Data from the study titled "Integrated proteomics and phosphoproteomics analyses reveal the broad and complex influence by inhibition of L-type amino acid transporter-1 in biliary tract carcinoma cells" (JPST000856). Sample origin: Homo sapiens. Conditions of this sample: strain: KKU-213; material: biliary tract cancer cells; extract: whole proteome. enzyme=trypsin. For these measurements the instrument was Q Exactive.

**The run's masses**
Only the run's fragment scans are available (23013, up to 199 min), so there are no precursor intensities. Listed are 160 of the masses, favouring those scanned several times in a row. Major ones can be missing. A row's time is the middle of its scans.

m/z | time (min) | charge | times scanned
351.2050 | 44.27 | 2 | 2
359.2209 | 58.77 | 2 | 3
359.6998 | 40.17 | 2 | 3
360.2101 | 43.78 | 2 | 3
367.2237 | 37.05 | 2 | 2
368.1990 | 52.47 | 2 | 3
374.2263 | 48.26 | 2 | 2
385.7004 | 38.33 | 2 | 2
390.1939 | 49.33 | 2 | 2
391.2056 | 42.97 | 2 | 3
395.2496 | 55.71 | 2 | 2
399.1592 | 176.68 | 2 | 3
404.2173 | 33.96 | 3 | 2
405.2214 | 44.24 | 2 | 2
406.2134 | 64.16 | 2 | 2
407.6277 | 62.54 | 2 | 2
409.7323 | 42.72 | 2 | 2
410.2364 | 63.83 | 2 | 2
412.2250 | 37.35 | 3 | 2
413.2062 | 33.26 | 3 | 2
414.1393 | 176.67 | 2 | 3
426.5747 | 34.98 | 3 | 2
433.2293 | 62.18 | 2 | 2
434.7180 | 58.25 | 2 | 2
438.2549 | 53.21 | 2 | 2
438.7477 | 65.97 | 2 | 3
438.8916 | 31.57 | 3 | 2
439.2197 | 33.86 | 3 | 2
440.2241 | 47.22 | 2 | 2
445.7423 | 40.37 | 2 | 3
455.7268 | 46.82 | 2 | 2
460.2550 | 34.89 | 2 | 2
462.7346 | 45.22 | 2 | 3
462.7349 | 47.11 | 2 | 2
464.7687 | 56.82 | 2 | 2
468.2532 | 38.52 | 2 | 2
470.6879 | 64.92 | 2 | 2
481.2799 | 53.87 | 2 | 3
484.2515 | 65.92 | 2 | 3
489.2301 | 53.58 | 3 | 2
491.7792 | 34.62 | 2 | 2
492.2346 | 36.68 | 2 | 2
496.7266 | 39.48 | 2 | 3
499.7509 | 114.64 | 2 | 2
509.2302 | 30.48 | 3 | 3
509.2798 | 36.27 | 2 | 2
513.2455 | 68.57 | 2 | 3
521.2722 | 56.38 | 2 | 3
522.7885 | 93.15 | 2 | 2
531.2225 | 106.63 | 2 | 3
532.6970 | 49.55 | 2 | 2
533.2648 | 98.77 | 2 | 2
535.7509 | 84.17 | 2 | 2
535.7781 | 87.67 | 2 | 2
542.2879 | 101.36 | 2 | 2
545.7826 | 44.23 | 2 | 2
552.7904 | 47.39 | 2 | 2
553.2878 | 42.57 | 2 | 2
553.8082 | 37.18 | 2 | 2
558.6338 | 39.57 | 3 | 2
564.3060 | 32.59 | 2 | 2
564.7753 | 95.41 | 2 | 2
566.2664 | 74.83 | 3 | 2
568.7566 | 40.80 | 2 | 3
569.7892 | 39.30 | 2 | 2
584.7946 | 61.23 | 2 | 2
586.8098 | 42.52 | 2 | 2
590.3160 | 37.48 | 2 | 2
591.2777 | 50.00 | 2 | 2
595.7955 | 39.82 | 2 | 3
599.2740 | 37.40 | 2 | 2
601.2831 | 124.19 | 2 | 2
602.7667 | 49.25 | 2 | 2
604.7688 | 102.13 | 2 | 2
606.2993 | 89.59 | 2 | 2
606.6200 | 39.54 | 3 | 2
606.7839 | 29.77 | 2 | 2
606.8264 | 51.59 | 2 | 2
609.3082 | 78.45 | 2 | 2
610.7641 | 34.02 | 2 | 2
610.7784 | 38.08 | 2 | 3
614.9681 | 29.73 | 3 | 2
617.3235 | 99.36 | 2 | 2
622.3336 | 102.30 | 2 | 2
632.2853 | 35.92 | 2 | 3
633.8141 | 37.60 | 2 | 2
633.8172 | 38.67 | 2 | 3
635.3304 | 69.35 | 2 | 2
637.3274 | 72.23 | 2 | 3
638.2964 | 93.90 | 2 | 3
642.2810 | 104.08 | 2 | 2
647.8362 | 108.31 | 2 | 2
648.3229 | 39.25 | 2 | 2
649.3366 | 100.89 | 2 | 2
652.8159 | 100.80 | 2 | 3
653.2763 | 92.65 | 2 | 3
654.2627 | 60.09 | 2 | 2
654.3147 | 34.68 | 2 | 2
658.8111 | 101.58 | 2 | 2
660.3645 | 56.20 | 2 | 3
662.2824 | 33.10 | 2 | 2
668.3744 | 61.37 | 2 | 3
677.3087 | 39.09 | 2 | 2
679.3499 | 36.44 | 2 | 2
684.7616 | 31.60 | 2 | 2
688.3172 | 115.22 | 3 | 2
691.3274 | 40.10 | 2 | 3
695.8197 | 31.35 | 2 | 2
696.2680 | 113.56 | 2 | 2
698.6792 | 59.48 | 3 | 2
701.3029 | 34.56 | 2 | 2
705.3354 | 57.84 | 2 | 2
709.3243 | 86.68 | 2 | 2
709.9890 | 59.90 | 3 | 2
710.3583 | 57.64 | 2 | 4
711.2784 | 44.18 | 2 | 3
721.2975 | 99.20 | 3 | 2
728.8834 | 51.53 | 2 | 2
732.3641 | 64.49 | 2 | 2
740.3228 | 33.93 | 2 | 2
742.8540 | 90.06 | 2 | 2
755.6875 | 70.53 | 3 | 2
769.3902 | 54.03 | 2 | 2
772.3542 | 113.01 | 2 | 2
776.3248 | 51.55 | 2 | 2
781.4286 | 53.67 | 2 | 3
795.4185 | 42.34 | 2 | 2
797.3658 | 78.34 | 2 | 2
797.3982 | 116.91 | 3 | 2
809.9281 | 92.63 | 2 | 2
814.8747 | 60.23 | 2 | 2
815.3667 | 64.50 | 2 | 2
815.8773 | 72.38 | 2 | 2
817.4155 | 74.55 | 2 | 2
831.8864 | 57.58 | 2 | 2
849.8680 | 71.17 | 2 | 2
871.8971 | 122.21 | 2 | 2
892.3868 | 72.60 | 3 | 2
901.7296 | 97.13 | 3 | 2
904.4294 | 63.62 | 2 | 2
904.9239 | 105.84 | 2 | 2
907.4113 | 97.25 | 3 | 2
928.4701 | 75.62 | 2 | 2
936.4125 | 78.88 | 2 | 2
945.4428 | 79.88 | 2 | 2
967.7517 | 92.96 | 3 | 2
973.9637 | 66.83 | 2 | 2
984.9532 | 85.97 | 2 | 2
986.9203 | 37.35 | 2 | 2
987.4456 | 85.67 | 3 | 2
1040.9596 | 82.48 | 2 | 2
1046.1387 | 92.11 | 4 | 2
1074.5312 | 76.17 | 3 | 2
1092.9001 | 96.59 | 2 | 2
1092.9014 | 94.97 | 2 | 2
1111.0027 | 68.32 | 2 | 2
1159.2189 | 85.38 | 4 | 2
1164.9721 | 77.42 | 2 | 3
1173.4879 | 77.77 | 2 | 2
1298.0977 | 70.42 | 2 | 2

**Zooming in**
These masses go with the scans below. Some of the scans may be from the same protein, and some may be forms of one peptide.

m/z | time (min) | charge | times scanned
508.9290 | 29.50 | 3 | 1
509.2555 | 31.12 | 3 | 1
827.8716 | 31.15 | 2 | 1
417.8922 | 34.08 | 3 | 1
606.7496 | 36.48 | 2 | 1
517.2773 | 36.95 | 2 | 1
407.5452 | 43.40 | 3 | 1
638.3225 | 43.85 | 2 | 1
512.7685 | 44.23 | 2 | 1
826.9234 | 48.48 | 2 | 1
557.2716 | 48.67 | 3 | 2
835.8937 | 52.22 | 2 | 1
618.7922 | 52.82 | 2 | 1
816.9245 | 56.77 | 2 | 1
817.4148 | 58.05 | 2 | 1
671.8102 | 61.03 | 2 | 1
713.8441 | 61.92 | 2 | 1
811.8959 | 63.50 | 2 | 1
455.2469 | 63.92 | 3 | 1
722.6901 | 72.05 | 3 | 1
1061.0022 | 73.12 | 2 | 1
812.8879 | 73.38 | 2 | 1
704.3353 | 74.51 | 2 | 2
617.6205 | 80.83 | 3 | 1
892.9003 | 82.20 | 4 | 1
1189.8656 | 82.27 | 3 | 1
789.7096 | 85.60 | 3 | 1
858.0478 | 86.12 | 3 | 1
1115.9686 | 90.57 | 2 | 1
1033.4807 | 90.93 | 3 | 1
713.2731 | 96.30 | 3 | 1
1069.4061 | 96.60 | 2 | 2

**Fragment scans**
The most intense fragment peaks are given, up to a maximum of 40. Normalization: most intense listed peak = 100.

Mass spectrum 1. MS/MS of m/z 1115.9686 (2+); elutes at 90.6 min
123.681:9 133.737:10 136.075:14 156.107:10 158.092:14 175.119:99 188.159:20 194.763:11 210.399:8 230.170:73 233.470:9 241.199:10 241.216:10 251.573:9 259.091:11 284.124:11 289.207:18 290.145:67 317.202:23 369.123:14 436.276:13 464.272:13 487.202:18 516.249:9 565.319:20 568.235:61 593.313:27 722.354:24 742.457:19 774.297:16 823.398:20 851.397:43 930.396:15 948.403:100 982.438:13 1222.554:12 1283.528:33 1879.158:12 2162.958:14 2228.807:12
Sequences that fit:
#1 [+229.1629]-SFEEEMEGDPPADYDDR	99%
Ions assigned: immonium Y 136.075, y1-NH3 158.092, y1 175.119, intact tag 230.170, int. EE 259.091, int. PAD 284.124, a1 289.207, y2 290.145, b1 317.202, a2 436.276, b2 464.272, a3 565.319, y4 568.235, b3 593.313, b4 722.354, a5 823.398, b5 851.397, y8-H2O 930.396, y8 948.403, b6 982.438, b9 1283.528

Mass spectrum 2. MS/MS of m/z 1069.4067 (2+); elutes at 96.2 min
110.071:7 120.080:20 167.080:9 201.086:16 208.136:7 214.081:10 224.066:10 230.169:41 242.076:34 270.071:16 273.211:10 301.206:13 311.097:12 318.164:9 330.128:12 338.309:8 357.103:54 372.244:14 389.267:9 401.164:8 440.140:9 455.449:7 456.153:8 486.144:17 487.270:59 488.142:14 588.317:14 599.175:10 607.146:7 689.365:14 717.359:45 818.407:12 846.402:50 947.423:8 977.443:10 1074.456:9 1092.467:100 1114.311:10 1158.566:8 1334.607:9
Sequences that fit:
#1 [+229.1629]-AADTEEMDIEMDS[+79.9663]GDEA	99%
Ions assigned: y2-H2O 201.086, intact tag 230.169, a1 273.211, b1 301.206, b2 372.244, b3 487.270, b4 588.317, a5 689.365, b5 717.359, a6 818.407, b6 846.402, b7 977.443, b8-H2O 1074.456, b8 1092.467

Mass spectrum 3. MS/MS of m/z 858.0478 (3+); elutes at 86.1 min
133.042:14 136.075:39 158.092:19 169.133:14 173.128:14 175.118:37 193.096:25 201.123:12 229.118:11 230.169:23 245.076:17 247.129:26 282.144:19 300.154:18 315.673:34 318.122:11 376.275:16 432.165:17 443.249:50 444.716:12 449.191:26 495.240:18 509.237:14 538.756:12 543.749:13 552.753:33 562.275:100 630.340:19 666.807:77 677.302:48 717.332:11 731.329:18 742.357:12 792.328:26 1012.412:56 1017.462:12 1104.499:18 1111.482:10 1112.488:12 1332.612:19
Sequences that fit: no peptide assigned

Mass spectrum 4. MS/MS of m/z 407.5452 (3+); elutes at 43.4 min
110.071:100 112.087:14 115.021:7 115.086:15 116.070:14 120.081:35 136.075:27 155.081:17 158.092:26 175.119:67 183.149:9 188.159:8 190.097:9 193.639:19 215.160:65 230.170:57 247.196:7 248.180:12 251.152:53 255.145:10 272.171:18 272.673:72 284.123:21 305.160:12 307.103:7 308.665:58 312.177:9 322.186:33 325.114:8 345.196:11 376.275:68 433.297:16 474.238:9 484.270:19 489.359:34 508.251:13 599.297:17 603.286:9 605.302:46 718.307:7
Sequences that fit:
#1 [+229.1629]-RDDPGEFR	99%
Ions assigned: immonium R-NH3 112.087, immonium F 120.081, y1-NH3 158.092, y1 175.119, b1++ 193.639, intact tag 230.170, b2++ 251.152, int. PGE 284.123, y2-NH3 305.160, b3++ 308.665, y2 322.186, b2-NH3 484.270, y4 508.251, b3-NH3 599.297, y5 605.302

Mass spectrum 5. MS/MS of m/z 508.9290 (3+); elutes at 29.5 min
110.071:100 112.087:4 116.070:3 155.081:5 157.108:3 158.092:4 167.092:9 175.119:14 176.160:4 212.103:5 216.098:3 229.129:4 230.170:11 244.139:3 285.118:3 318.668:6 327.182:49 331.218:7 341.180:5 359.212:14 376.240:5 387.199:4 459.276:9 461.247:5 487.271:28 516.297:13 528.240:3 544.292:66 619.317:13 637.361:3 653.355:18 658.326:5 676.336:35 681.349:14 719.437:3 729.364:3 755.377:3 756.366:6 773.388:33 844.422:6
Sequences that fit:
#1 [+229.1629]-EQGHAPGGTSQAR	99%
Ions assigned: immonium H 110.071, immonium R-NH3 112.087, int. PG 155.081, y1-H2O 157.108, y1-NH3 158.092, y1 175.119, int. PGG 212.103, int. SQ 216.098, y2-NH3 229.129, intact tag 230.170, a1 331.218, b4++ 341.180, b1 359.212, y8++ 387.199, a2 459.276, y4 461.247, b2 487.271, a3 516.297, int. PGGTSQ 528.240, b3 544.292, y6 619.317, a4 653.355, y7-H2O 658.326, y7 676.336, b4 681.349, y8-H2O 755.377, y8-NH3 756.366, y8 773.388, y9 844.422

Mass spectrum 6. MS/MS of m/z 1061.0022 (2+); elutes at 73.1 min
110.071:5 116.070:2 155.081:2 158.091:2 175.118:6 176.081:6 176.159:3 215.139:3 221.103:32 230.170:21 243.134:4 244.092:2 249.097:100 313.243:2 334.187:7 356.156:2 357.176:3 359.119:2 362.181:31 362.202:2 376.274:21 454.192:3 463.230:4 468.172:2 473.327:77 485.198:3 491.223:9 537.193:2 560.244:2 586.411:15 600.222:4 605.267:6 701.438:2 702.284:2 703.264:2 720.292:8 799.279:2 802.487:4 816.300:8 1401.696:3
Sequences that fit: not identified

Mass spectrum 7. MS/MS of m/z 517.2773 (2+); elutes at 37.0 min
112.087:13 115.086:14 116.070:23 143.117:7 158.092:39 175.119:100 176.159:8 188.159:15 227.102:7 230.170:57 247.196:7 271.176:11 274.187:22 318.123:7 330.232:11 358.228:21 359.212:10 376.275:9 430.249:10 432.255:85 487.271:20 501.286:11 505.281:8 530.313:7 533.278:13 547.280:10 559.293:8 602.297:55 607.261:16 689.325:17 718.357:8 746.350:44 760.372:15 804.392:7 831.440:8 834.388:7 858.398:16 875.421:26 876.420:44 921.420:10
Sequences that fit:
#1 [+229.1629]-QEDSGLR	99%
Ions assigned: immonium R-NH3 112.087, y1-NH3 158.092, y1 175.119, intact tag 230.170, y2-NH3 271.176, a1 330.232, b1 358.228, y4 432.255, b2 487.271, y5 547.280, b3 602.297, b4 689.325, a5 718.357, b5 746.350

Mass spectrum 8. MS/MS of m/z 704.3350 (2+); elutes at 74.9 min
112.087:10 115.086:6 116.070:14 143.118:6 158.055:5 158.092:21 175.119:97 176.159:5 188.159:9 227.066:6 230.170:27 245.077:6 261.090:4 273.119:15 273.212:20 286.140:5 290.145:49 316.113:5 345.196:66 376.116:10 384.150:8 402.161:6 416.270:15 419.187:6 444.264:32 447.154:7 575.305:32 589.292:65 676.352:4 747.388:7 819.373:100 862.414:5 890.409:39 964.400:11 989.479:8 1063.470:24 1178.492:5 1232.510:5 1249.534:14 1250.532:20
Sequences that fit:
#1 [+229.1629]-DVMEDAVEDR	99%
Ions assigned: immonium R-NH3 112.087, y1-NH3 158.092, y1 175.119, int. ED-H2O 227.066, intact tag 230.170, int. ED 245.077, int. ME 261.090, y2-NH3 273.119, int. DAV 286.140, y2 290.145, int. EDA 316.113, b1 345.196, int. MED 376.116, y3-NH3 402.161, a2 416.270, y3 419.187, b2 444.264, int. MEDA 447.154, b3 575.305, y5 589.292, b5 819.373, a6 862.414, b6 890.409, y8 964.400, b7 989.479, y9 1063.470

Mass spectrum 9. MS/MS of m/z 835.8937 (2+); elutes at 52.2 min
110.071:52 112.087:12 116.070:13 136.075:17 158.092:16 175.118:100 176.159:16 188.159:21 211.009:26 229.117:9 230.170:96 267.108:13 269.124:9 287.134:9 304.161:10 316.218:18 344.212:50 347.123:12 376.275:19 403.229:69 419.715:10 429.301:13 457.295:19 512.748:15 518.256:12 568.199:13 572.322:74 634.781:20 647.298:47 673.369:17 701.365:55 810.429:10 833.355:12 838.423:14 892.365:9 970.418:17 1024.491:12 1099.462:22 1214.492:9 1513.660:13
Sequences that fit:
#1 [+229.1629]-NIDEHAN[+0.9840]EDVER	99%
Ions assigned: immonium H 110.071, immonium R-NH3 112.087, y1-NH3 158.092, y1 175.118, int. ID 229.117, intact tag 230.170, int. EH 267.108, y2-NH3 287.134, y2 304.161, a1 316.218, b1 344.212, y3 403.229, a2 429.301, b2 457.295, b7++ 512.748, y4 518.256, b3 572.322, b9++ 634.781, y5 647.298, a4 673.369, b4 701.365, a5 810.429, y7 833.355, b5 838.423, y8 970.418, b7 1024.491, y9 1099.462, y10 1214.492

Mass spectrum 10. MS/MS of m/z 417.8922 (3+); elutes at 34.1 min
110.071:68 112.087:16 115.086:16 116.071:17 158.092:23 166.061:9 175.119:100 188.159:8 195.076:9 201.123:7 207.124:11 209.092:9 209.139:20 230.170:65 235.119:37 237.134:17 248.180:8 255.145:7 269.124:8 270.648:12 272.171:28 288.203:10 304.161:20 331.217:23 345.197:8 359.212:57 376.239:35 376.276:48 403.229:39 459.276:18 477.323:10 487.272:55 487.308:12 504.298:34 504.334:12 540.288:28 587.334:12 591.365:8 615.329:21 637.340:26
Sequences that fit:
#1 [+229.1629]-EQQPHVER	99%
Ions assigned: immonium H 110.071, immonium R-NH3 112.087, y1-NH3 158.092, y1 175.119, int. PH-CO 207.124, int. HV-CO 209.139, intact tag 230.170, int. PH 235.119, int. HV 237.134, y4++ 270.648, y2 304.161, a1 331.217, b1 359.212, y3 403.229, a2 459.276, b2 487.272, y4 540.288, a3 587.334, b3 615.329, y5 637.340

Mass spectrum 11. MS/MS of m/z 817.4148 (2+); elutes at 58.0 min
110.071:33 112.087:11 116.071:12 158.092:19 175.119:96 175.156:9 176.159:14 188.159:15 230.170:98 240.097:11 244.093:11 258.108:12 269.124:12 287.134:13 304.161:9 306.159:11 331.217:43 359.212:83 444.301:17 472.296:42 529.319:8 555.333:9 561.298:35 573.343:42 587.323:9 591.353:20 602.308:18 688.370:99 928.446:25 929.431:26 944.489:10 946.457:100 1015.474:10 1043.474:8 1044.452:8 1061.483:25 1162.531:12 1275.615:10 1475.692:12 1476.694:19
Sequences that fit:
#1 [+229.1629]-ELTN[+0.9840]QQEASVER	99%
Ions assigned: immonium R-NH3 112.087, y1-NH3 158.092, y1 175.119, intact tag 230.170, int. QE-H2O 240.097, int. N[+0.9840]Q 244.093, int. QE 258.108, y2-NH3 287.134, y2 304.161, a1 331.217, b1 359.212, a2 444.301, b2 472.296, b3-H2O 555.333, y5 561.298, b3 573.343, b4 688.370, y8-H2O 928.446, y8-NH3 929.431, b6 944.489, y8 946.457, y9-H2O 1043.474, y9-NH3 1044.452, y9 1061.483, y10 1162.531, y11 1275.615

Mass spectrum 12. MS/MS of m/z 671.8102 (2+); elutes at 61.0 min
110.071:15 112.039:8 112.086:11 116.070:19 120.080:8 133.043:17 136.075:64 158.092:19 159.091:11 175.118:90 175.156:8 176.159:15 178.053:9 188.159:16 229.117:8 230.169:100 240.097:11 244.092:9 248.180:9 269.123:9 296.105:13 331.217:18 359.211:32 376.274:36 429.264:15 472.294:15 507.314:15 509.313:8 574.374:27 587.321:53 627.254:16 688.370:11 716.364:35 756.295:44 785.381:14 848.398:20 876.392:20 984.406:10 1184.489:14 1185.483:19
Sequences that fit:
#1 [+229.1629]-ELDEC[+57.0215]YER	99%
Ions assigned: immonium R-NH3 112.086, immonium C(cam) 133.043, immonium Y 136.075, y1-NH3 158.092, y1 175.118, int. LD 229.117, intact tag 230.169, a1 331.217, b1 359.211, b2 472.294, b3 587.321, y4 627.254, a4 688.370, b4 716.364, y5 756.295, a5 848.398, b5 876.392, y7 984.406

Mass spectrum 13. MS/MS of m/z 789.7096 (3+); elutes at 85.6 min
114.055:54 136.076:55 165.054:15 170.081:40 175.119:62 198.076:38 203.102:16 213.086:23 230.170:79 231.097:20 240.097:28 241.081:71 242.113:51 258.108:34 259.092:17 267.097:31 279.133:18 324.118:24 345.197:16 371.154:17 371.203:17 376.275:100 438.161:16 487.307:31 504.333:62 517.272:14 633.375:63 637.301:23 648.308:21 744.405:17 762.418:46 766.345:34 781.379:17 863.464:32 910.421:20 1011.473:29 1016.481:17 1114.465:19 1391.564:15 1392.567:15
Sequences that fit:
#1 [+42.0106]-AQEEEDVRDYNLTEEQK[+229.1629]	99%
Ions assigned: b1 114.055, immonium Y 136.076, int. TE-CO 203.102, int. TE-H2O 213.086, intact tag 230.170, int. TE 231.097, int. QE-H2O 240.097, int. EE-H2O 241.081, b2 242.113, int. QE 258.108, int. EE 259.092, b3 371.154, int. DVR 371.203, y1 376.275, y2-NH3 487.307, y2 504.333, y3 633.375, y4-H2O 744.405, y4 762.418, y5 863.464, b9 1114.465, b11 1391.564, b11 iso1 1392.567

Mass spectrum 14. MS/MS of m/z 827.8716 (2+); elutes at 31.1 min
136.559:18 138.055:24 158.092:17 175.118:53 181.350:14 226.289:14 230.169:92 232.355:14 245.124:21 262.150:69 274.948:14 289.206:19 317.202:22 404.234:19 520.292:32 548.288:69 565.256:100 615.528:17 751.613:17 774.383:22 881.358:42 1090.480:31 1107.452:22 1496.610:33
Sequences that fit:
#1 [+229.1629]-SSGSPEGGSDSSESR	99%
Ions assigned: y1-NH3 158.092, y1 175.118, intact tag 230.169, y2-NH3 245.124, y2 262.150, a1 289.206, b1 317.202, b2 404.234, a4 520.292, b4 548.288, y5 565.256, b6 774.383, y9 881.358, b10 1090.480, y11 1107.452

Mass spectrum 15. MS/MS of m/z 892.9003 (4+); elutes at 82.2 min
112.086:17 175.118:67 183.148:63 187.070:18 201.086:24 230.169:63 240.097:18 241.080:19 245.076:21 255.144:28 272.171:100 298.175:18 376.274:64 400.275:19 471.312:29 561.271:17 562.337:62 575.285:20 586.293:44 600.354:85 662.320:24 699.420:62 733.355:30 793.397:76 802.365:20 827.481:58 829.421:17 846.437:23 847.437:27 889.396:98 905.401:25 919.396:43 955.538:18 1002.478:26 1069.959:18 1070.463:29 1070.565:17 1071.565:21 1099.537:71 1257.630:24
Sequences that fit:
#1 [+229.1629]-ESESALMEDRDESEVSDEGGSPISSEGQEPR as its M+1 isotope	90%
Ions assigned: immonium R-NH3 112.086, y1 175.118, int. EG 187.070, intact tag 230.169, int. ED 245.076, y2-NH3 255.144, y2 272.171, int. SPI 298.175, b3 575.285, y5 586.293, b4 662.320, b5 733.355, y7 802.365, b6 846.437, b6 iso1 847.437, y8 889.396, b14++ 919.396, y9 1002.478, b17++ 1069.959, y30+++ 1070.463, y10 1099.537

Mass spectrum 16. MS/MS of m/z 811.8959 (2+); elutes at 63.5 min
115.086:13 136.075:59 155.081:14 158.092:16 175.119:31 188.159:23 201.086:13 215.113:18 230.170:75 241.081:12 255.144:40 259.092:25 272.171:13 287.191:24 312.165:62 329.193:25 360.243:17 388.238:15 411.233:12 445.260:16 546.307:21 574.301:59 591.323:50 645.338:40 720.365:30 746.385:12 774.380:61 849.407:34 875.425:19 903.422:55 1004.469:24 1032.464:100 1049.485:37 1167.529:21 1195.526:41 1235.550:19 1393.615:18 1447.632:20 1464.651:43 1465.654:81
Sequences that fit:
#1 [+229.1629]-GTGEAEEEYVGPR	99%
Ions assigned: immonium Y 136.075, int. GP 155.081, y1-NH3 158.092, y1 175.119, int. EA 201.086, intact tag 230.170, int. EE-H2O 241.081, y2-NH3 255.144, int. EE 259.092, y2 272.171, b1 287.191, y3-NH3 312.165, y3 329.193, a2 360.243, b2 388.238, y4-NH3 411.233, b3 445.260, a4 546.307, b4 574.301, y5 591.323, b5 645.338, y6 720.365, a6 746.385, b6 774.380, y7 849.407, a7 875.425, b7 903.422, a8 1004.469, b8 1032.464, y9 1049.485, a9 1167.529, b9 1195.526, y11 1235.550

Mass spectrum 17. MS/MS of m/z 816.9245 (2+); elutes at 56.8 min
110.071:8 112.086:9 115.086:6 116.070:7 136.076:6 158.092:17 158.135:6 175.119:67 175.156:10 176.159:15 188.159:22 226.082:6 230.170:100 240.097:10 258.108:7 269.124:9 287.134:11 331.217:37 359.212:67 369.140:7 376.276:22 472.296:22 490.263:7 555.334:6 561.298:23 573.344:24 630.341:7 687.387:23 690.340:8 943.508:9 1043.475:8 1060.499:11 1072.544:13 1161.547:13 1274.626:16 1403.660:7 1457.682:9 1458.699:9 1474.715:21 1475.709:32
Relative to scan 11, this peptide measures about 0.98 Da lighter. The peaks in common include scan 11's b1, b2, b3, y1 and y5. Shifted by that mass: that scan's b4 to 687.387, b6 to 943.508, y9 to 1060.499, y10 to 1161.547, y11 to 1274.626.
Sequences that fit:
#1 [+229.1629]-ELTNQQEASVER	99%
Ions assigned: immonium R-NH3 112.086, y1-NH3 158.092, y1 175.119, intact tag 230.170, int. QE-H2O 240.097, int. QE 258.108, y2-NH3 287.134, a1 331.217, b1 359.212, b2 472.296, y4 490.263, b3-H2O 555.334, y5 561.298, b3 573.344, b4 687.387, y6 690.340, b6 943.508, y9-NH3 1043.475, y9 1060.499, b7 1072.544, y10 1161.547, y11 1274.626

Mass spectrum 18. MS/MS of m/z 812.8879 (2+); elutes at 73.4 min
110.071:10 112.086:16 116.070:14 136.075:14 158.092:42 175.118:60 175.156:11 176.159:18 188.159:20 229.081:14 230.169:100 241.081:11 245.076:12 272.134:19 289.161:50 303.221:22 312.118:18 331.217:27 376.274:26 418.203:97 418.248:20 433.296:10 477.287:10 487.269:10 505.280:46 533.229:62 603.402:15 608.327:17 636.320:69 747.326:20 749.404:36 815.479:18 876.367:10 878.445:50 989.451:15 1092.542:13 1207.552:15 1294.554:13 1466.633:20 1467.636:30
Sequences that fit:
#1 [+229.1629]-TSSMLEVDDEGGR	99%
Ions assigned: immonium R-NH3 112.086, y1-NH3 158.092, y1 175.118, intact tag 230.169, int. DE 245.076, y3-NH3 272.134, y3 289.161, a1 303.221, b1 331.217, y4 418.203, b2 418.248, a3 477.287, b3-H2O 487.269, b3 505.280, y5 533.229, a4 608.327, b4 636.320, y7 747.326, b5 749.404, y8 876.367, b6 878.445, y9 989.451, b8 1092.542, y12 1294.554

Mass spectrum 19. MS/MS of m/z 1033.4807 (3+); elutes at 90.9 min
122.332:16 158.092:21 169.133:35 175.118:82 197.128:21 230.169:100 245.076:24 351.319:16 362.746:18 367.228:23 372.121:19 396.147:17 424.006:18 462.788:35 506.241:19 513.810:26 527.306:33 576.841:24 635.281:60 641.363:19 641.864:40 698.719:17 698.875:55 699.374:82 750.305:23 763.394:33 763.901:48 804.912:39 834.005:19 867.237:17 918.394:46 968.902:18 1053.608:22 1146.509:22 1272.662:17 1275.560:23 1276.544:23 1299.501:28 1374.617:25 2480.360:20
Sequences that fit:
#1 [+229.1629]-HK[+229.1629]AEEVEDETVELDVS[+79.9663]DEEMAR	99%
Ions assigned: y1-NH3 158.092, y1 175.118, intact tag 230.169, int. ED 245.076, b2++ 362.746, b1 367.228, b4++ 462.788, y4 506.241, b5++ 527.306, b6++ 576.841, y5 635.281, b7++ 641.363, b8++ 698.875, b8++ iso1 699.374, y6 750.305, b9++ 763.394, b9++ iso1 763.901, b10-H2O++ 804.912, y8-H3PO4 918.394, b5 1053.608, y10-H3PO4 1146.509, y11-H3PO4 1275.560, y12-H3PO4 1374.617

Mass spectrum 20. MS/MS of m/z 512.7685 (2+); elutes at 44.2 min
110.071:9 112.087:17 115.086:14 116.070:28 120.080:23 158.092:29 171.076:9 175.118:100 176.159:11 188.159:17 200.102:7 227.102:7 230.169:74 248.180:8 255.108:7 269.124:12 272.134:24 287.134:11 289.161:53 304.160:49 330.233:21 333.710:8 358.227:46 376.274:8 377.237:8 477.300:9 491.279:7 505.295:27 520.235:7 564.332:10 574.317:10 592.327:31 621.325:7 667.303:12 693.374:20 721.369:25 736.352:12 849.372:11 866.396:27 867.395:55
Sequences that fit:
#1 [+229.1629]-AGFESER	40%
#2 [+229.1629]-AGFSEER	10%
#3 other	50%
These differ by one swap of neighbours.
Ions assigned, taking the likeliest candidate: immonium R-NH3 112.087, immonium F 120.080, y1-NH3 158.092, y1 175.118, intact tag 230.169, y2-NH3 287.134, y2 304.160, a2 330.233, b2 358.227, a3 477.300, b3 505.295, y4 520.235, y5 667.303, a5 693.374, b5 721.369

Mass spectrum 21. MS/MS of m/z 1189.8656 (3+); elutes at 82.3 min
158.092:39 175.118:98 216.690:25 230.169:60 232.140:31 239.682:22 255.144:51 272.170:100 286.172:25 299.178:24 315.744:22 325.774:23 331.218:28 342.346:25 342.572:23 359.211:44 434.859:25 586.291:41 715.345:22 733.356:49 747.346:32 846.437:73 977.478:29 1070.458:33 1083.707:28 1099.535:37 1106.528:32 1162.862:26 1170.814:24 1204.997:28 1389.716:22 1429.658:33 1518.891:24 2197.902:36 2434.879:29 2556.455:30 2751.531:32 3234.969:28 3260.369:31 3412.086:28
Sequences that fit:
#1 [+229.1629]-ESESALMEDRDESEVSDEGGSPISSEGQEPR	90%
Ions assigned: y1-NH3 158.092, y1 175.118, intact tag 230.169, y2-NH3 255.144, y2 272.170, a1 331.218, b1 359.211, y5 586.291, y6 715.345, b5 733.356, b6 846.437, b7 977.478, y30+++ 1070.458, y10 1099.535, b8 1106.528, y14 1429.658

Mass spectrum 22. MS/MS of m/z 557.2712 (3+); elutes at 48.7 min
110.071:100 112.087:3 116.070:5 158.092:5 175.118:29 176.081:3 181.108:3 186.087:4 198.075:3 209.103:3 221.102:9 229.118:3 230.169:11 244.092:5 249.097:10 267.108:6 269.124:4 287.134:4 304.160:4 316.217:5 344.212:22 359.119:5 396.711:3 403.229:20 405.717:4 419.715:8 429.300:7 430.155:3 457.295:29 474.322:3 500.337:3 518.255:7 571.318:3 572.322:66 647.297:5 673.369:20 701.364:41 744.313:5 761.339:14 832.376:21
Relative to scan 9, this peptide measures about 0.98 Da lighter. Shared peaks include that scan's b2, b3, b4, y1, y2, y3, y4 and y5. Shifted by that mass: scan 9's y7 to 832.376.
Sequences that fit:
#1 [+229.1629]-NIDEHANEDVER	99%
Ions assigned: immonium H 110.071, immonium R-NH3 112.087, y1-NH3 158.092, y1 175.118, int. HA-CO 181.108, int. AN 186.087, int. HA 209.103, int. ID 229.118, intact tag 230.169, int. NE 244.092, int. EH-H2O 249.097, int. EH 267.108, y2-NH3 287.134, y2 304.160, a1 316.217, b1 344.212, int. NED 359.119, y3 403.229, b5++ 419.715, a2 429.300, int. ANED 430.155, b2 457.295, y4 518.255, b3 572.322, y5 647.297, a4 673.369, b4 701.364, y6-NH3 744.313, y6 761.339, y7 832.376

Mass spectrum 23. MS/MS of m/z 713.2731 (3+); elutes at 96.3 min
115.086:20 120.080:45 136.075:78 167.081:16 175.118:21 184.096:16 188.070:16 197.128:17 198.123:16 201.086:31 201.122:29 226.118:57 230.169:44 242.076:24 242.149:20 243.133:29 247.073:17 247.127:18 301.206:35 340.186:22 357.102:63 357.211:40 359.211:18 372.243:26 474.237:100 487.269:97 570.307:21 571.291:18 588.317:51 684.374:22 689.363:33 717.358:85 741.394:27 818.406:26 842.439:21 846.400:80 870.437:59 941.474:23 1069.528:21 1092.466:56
The same neutral mass as scan 2, in a different charge state and at about the same time. The peaks in common include scan 2's b1, b2, b3, b4, b5, b6 and b8.
Sequences that fit:
#1 [+229.1629]-AADTEEMDIEMDS[+79.9663]GDEA	90%
Ions assigned: y2-H2O 201.086, intact tag 230.169, b1 301.206, b2 372.243, b3 487.269, b4-H2O 570.307, b4 588.317, a5 689.363, b5 717.358, a6 818.406, b6 846.400, b8 1092.466

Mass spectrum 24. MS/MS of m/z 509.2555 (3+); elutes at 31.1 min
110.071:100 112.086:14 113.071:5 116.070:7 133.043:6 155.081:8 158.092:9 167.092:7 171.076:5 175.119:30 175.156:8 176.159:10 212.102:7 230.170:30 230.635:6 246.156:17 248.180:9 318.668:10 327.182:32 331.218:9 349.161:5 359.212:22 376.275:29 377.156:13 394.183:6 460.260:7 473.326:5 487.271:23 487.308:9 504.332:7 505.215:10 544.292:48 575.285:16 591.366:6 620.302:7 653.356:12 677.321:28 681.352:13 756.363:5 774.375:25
Compared with scan 5, the neutral mass is about 0.98 Da heavier. Shared peaks include that scan's b1, b2, b3, b4 and y1. Moved by the same mass: scan 5's y6 to 620.302, y7 to 677.321, y8 to 774.375.
Sequences that fit:
#1 [+229.1629]-EQGHAPGGTSQ[+0.9840]AR	95%
Ions assigned: immonium H 110.071, immonium R-NH3 112.086, int. PG 155.081, y1-NH3 158.092, y1 175.119, int. PGG 212.102, intact tag 230.170, y2 246.156, a1 331.218, b1 359.212, int. QGHA 394.183, b2 487.271, b3 544.292, y6 620.302, a4 653.356, y7 677.321, b4 681.352, y8-H2O 756.363, y8 774.375

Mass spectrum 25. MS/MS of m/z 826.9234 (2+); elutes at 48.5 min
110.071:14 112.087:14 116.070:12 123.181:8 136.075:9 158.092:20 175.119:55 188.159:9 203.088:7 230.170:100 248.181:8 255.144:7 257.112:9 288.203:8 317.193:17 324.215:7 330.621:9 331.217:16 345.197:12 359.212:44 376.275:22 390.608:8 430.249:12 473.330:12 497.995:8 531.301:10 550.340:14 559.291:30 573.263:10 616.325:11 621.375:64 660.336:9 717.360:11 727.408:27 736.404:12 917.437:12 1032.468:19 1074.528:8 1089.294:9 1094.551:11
Sequences that fit:
#1 [+229.1629]-EAETGAEN[+0.9840]ASSK[+229.1629]	99%
Ions assigned: intact tag 230.170, a1 331.217, b1 359.212, y1 376.275, b2 430.249, a3 531.301, y3 550.340, b3 559.291, y4 621.375, b4 660.336, b5 717.360, y5 736.404, b7 917.437, b8 1032.468, y9 1094.551

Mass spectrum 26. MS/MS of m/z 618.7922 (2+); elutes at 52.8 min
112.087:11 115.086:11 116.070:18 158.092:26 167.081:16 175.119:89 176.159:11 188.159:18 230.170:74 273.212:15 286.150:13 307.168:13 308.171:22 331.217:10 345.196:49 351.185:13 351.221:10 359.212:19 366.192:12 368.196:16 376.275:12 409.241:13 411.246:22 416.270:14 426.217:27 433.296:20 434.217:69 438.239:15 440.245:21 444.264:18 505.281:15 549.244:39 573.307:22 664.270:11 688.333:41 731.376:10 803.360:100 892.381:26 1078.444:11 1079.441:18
Sequences that fit:
#1 [+229.1629]-DVEDDMQR	99%
Ions assigned: immonium R-NH3 112.087, y1-NH3 158.092, y1 175.119, intact tag 230.170, y2-NH3 286.150, b1 345.196, a2 416.270, y3 434.217, b2 444.264, y4 549.244, b3 573.307, y5 664.270, b4 688.333, b5 803.360, y7 892.381

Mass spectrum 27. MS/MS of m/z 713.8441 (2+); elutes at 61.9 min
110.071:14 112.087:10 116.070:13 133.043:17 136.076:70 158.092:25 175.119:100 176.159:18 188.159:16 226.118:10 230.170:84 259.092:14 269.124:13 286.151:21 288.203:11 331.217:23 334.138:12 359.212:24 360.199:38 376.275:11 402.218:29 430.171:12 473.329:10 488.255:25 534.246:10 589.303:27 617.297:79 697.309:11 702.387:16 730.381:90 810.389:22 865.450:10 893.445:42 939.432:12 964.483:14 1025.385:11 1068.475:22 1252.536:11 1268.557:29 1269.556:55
Sequences that fit:
#1 [+229.1629]-EEELYAC[+57.0215]QR	99%
Ions assigned: immonium R-NH3 112.087, immonium C(cam) 133.043, immonium Y 136.076, y1-NH3 158.092, y1 175.119, intact tag 230.170, int. EE 259.092, y2-NH3 286.151, a1 331.217, b1 359.212, b2 488.255, y4 534.246, a3 589.303, b3 617.297, y5 697.309, a4 702.387, b4 730.381, y6 810.389, a5 865.450, b5 893.445, y7 939.432, b6 964.483, y8 1068.475

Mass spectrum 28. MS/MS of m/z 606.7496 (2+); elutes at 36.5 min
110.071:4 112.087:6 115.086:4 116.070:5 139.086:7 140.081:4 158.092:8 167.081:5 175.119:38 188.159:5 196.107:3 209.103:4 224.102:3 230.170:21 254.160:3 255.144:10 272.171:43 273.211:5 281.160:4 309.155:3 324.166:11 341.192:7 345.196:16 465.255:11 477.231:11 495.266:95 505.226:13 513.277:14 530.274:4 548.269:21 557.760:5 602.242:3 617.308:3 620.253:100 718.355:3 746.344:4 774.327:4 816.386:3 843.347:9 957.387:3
Sequences that fit:
#1 [+229.1629]-DC[+57.0215]DPGS[+79.9663]PR	99%
Ions assigned: immonium R-NH3 112.087, y1-NH3 158.092, y1 175.119, intact tag 230.170, y2-H2O 254.160, y2-NH3 255.144, y2 272.171, y3-H3PO4 341.192, b1 345.196, a2 477.231, y5-H3PO4 495.266, b2 505.226, precursor-H3PO4++ 557.760, b3-H2O 602.242, b3 620.253, b5 774.327, b6-H3PO4 843.347

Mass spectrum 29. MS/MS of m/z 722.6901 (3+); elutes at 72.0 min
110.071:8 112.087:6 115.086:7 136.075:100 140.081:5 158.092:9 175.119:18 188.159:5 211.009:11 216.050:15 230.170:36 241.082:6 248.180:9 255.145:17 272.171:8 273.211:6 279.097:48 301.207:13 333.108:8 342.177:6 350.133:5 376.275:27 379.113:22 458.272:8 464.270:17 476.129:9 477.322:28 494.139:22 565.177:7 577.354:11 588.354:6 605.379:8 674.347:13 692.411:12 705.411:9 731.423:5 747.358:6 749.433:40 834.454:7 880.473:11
Sequences that fit:
#1 [+229.1629]-AYLQEEEREN[+0.9840]SEVSPR	85%
#2 [+229.1629]-AYLQEEERENSEVSPR as its M+1 isotope	10%
A deamidated peptide is hard to tell from a heavier isotope of the unmodified one.
Ions assigned, taking the likeliest candidate: immonium R-NH3 112.087, immonium Y 136.075, y1-NH3 158.092, y1 175.119, intact tag 230.170, y2-NH3 255.145, y2 272.171, a1 273.211, b1 301.207, y3-NH3 342.177, y4 458.272, b2 464.270, b3 577.354, y6 674.347, b4 705.411, b5 834.454

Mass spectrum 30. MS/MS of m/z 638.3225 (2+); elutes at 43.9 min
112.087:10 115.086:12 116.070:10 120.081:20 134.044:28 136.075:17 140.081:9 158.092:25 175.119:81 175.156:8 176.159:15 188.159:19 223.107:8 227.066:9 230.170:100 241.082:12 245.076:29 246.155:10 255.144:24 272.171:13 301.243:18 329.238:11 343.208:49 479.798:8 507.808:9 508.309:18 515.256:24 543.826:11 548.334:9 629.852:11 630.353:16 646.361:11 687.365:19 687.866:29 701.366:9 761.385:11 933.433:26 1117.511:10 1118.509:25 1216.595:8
Sequences that fit:
#1 [+229.1629]-VSTEN[+0.9840]GDAPR	99%
Ions assigned: immonium R-NH3 112.087, y1-NH3 158.092, y1 175.119, intact tag 230.170, y2-NH3 255.144, y2 272.171, a1 301.243, b1 329.238, y3 343.208, y5 515.256, b4 646.361, b5 761.385, b7 933.433

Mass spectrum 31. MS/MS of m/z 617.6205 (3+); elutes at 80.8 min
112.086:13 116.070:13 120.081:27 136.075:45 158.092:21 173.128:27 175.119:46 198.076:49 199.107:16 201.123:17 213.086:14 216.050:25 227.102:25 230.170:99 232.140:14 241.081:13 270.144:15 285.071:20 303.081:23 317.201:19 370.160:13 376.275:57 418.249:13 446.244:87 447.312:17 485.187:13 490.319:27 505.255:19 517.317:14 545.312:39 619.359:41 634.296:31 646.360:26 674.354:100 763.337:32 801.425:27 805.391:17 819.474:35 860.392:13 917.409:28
Sequences that fit:
#1 [+229.1629]-SEVEMEGPEEC[+57.0215]LGR	99%
Ions assigned: immonium R-NH3 112.086, y1-NH3 158.092, y1 175.119, int. PE-CO 199.107, int. PE 227.102, intact tag 230.170, y2 232.140, b1 317.201, a2 418.249, b2 446.244, y4 505.255, a3 517.317, b3 545.312, y5 634.296, a4 646.360, b4 674.354, y6 763.337, b5 805.391, y7 860.392, y8 917.409

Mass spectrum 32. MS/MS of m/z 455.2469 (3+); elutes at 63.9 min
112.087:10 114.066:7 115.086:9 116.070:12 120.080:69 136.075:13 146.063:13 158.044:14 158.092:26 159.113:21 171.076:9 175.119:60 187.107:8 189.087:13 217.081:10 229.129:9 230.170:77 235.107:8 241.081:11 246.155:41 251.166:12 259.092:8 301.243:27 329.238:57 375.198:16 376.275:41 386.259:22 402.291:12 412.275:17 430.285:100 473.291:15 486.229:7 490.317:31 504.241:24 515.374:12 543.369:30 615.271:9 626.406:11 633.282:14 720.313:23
Sequences that fit:
#1 [+229.1629]-VTLTSEEEAR	99%
Ions assigned: immonium R-NH3 112.087, y1-NH3 158.092, int. TS-H2O 171.076, y1 175.119, int. TS 189.087, int. SE 217.081, y2-NH3 229.129, intact tag 230.170, int. EE-H2O 241.081, y2 246.155, int. EE 259.092, a1 301.243, b1 329.238, y3 375.198, a2 402.291, b2-H2O 412.275, b2 430.285, y4-H2O 486.229, y4 504.241, a3 515.374, b3 543.369, y5-H2O 615.271, b4-H2O 626.406, y5 633.282, y6 720.313

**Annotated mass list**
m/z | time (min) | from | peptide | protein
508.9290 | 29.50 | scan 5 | [+229.1629]-EQGHAPGGTSQAR | IGF2BP2
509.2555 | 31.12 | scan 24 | [+229.1629]-EQGHAPGGTSQ[+0.9840]AR | IGF2BP2
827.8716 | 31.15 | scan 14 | [+229.1629]-SSGSPEGGSDSSESR | HECTD1
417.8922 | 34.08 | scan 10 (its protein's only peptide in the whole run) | [+229.1629]-EQQPHVER | KHNYN (rests on one peptide)
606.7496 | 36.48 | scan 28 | [+229.1629]-DC[+57.0215]DPGS[+79.9663]PR | HDLBP
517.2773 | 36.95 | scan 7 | [+229.1629]-QEDSGLR | AUP1
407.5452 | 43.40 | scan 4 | [+229.1629]-RDDPGEFR | HECTD1
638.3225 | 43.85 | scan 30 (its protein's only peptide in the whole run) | [+229.1629]-VSTEN[+0.9840]GDAPR | ARFGEF2 (rests on one peptide)
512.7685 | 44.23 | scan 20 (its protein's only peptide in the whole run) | [+229.1629]-AGFESER (only a guess) | PDE7A, if the peptide is right (rests on one peptide)
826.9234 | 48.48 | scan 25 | [+229.1629]-EAETGAEN[+0.9840]ASSK[+229.1629] | GAK
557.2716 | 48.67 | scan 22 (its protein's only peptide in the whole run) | [+229.1629]-NIDEHANEDVER | RAB10 (rests on one peptide)
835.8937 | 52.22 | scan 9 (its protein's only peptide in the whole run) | [+229.1629]-NIDEHAN[+0.9840]EDVER | RAB10 (rests on one peptide)
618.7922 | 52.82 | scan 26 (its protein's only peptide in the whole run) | [+229.1629]-DVEDDMQR | NAA35 (rests on one peptide)
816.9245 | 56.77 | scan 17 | [+229.1629]-ELTNQQEASVER | DCTN1
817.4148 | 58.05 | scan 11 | [+229.1629]-ELTN[+0.9840]QQEASVER | DCTN1
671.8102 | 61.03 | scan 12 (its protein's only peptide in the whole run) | [+229.1629]-ELDEC[+57.0215]YER | ING1 (rests on one peptide)
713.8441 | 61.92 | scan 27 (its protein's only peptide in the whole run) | [+229.1629]-EEELYAC[+57.0215]QR | TMEM59 (rests on one peptide)
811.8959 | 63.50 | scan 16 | [+229.1629]-GTGEAEEEYVGPR | BYSL
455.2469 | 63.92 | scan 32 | [+229.1629]-VTLTSEEEAR | LDHA
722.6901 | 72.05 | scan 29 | [+229.1629]-AYLQEEEREN[+0.9840]SEVSPR | ITPR3
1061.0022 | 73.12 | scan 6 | unlabelled | -
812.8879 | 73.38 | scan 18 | [+229.1629]-TSSMLEVDDEGGR | ITPR3
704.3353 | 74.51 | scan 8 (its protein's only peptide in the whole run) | [+229.1629]-DVMEDAVEDR | STXBP2 (rests on one peptide)
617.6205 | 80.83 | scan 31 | [+229.1629]-SEVEMEGPEEC[+57.0215]LGR | BAZ2A
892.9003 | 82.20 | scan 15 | [+229.1629]-ESESALMEDRDESEVSDEGGSPISSEGQEPR as its M+1 isotope | GAK
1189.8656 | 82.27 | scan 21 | [+229.1629]-ESESALMEDRDESEVSDEGGSPISSEGQEPR | GAK
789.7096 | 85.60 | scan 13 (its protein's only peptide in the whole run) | [+42.0106]-AQEEEDVRDYNLTEEQK[+229.1629] | ZBTB8OS (rests on one peptide)
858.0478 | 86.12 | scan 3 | unlabelled | -
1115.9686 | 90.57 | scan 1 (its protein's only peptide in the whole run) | [+229.1629]-SFEEEMEGDPPADYDDR | EXTL3 (rests on one peptide)
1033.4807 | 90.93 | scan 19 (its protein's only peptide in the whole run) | [+229.1629]-HK[+229.1629]AEEVEDETVELDVS[+79.9663]DEEMAR | MPHOSPH6 (rests on one peptide)
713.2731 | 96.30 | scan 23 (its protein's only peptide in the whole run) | [+229.1629]-AADTEEMDIEMDS[+79.9663]GDEA | MBD2 (rests on one peptide)
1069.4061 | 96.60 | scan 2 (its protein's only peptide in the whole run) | [+229.1629]-AADTEEMDIEMDS[+79.9663]GDEA | MBD2 (rests on one peptide)

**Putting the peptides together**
- Scans 4 and 14: 2 peptides of E3 ubiquitin-protein ligase HECTD1 (HECTD1, Q9ULT8). These scans cover residues 707-721 and 2117-2124 of its 2610 residues.
- Scans 15, 21 and 25: 2 peptides of Cyclin-G-associated kinase (GAK, O14976). These scans cover residues 802-844 of its 1311 residues.
- Scans 18 and 29: 2 peptides of Inositol 1,4,5-trisphosphate-gated calcium channel ITPR3 (ITPR3, Q14573). These scans cover residues 1041-1053 and 2032-2047 of its 2671 residues.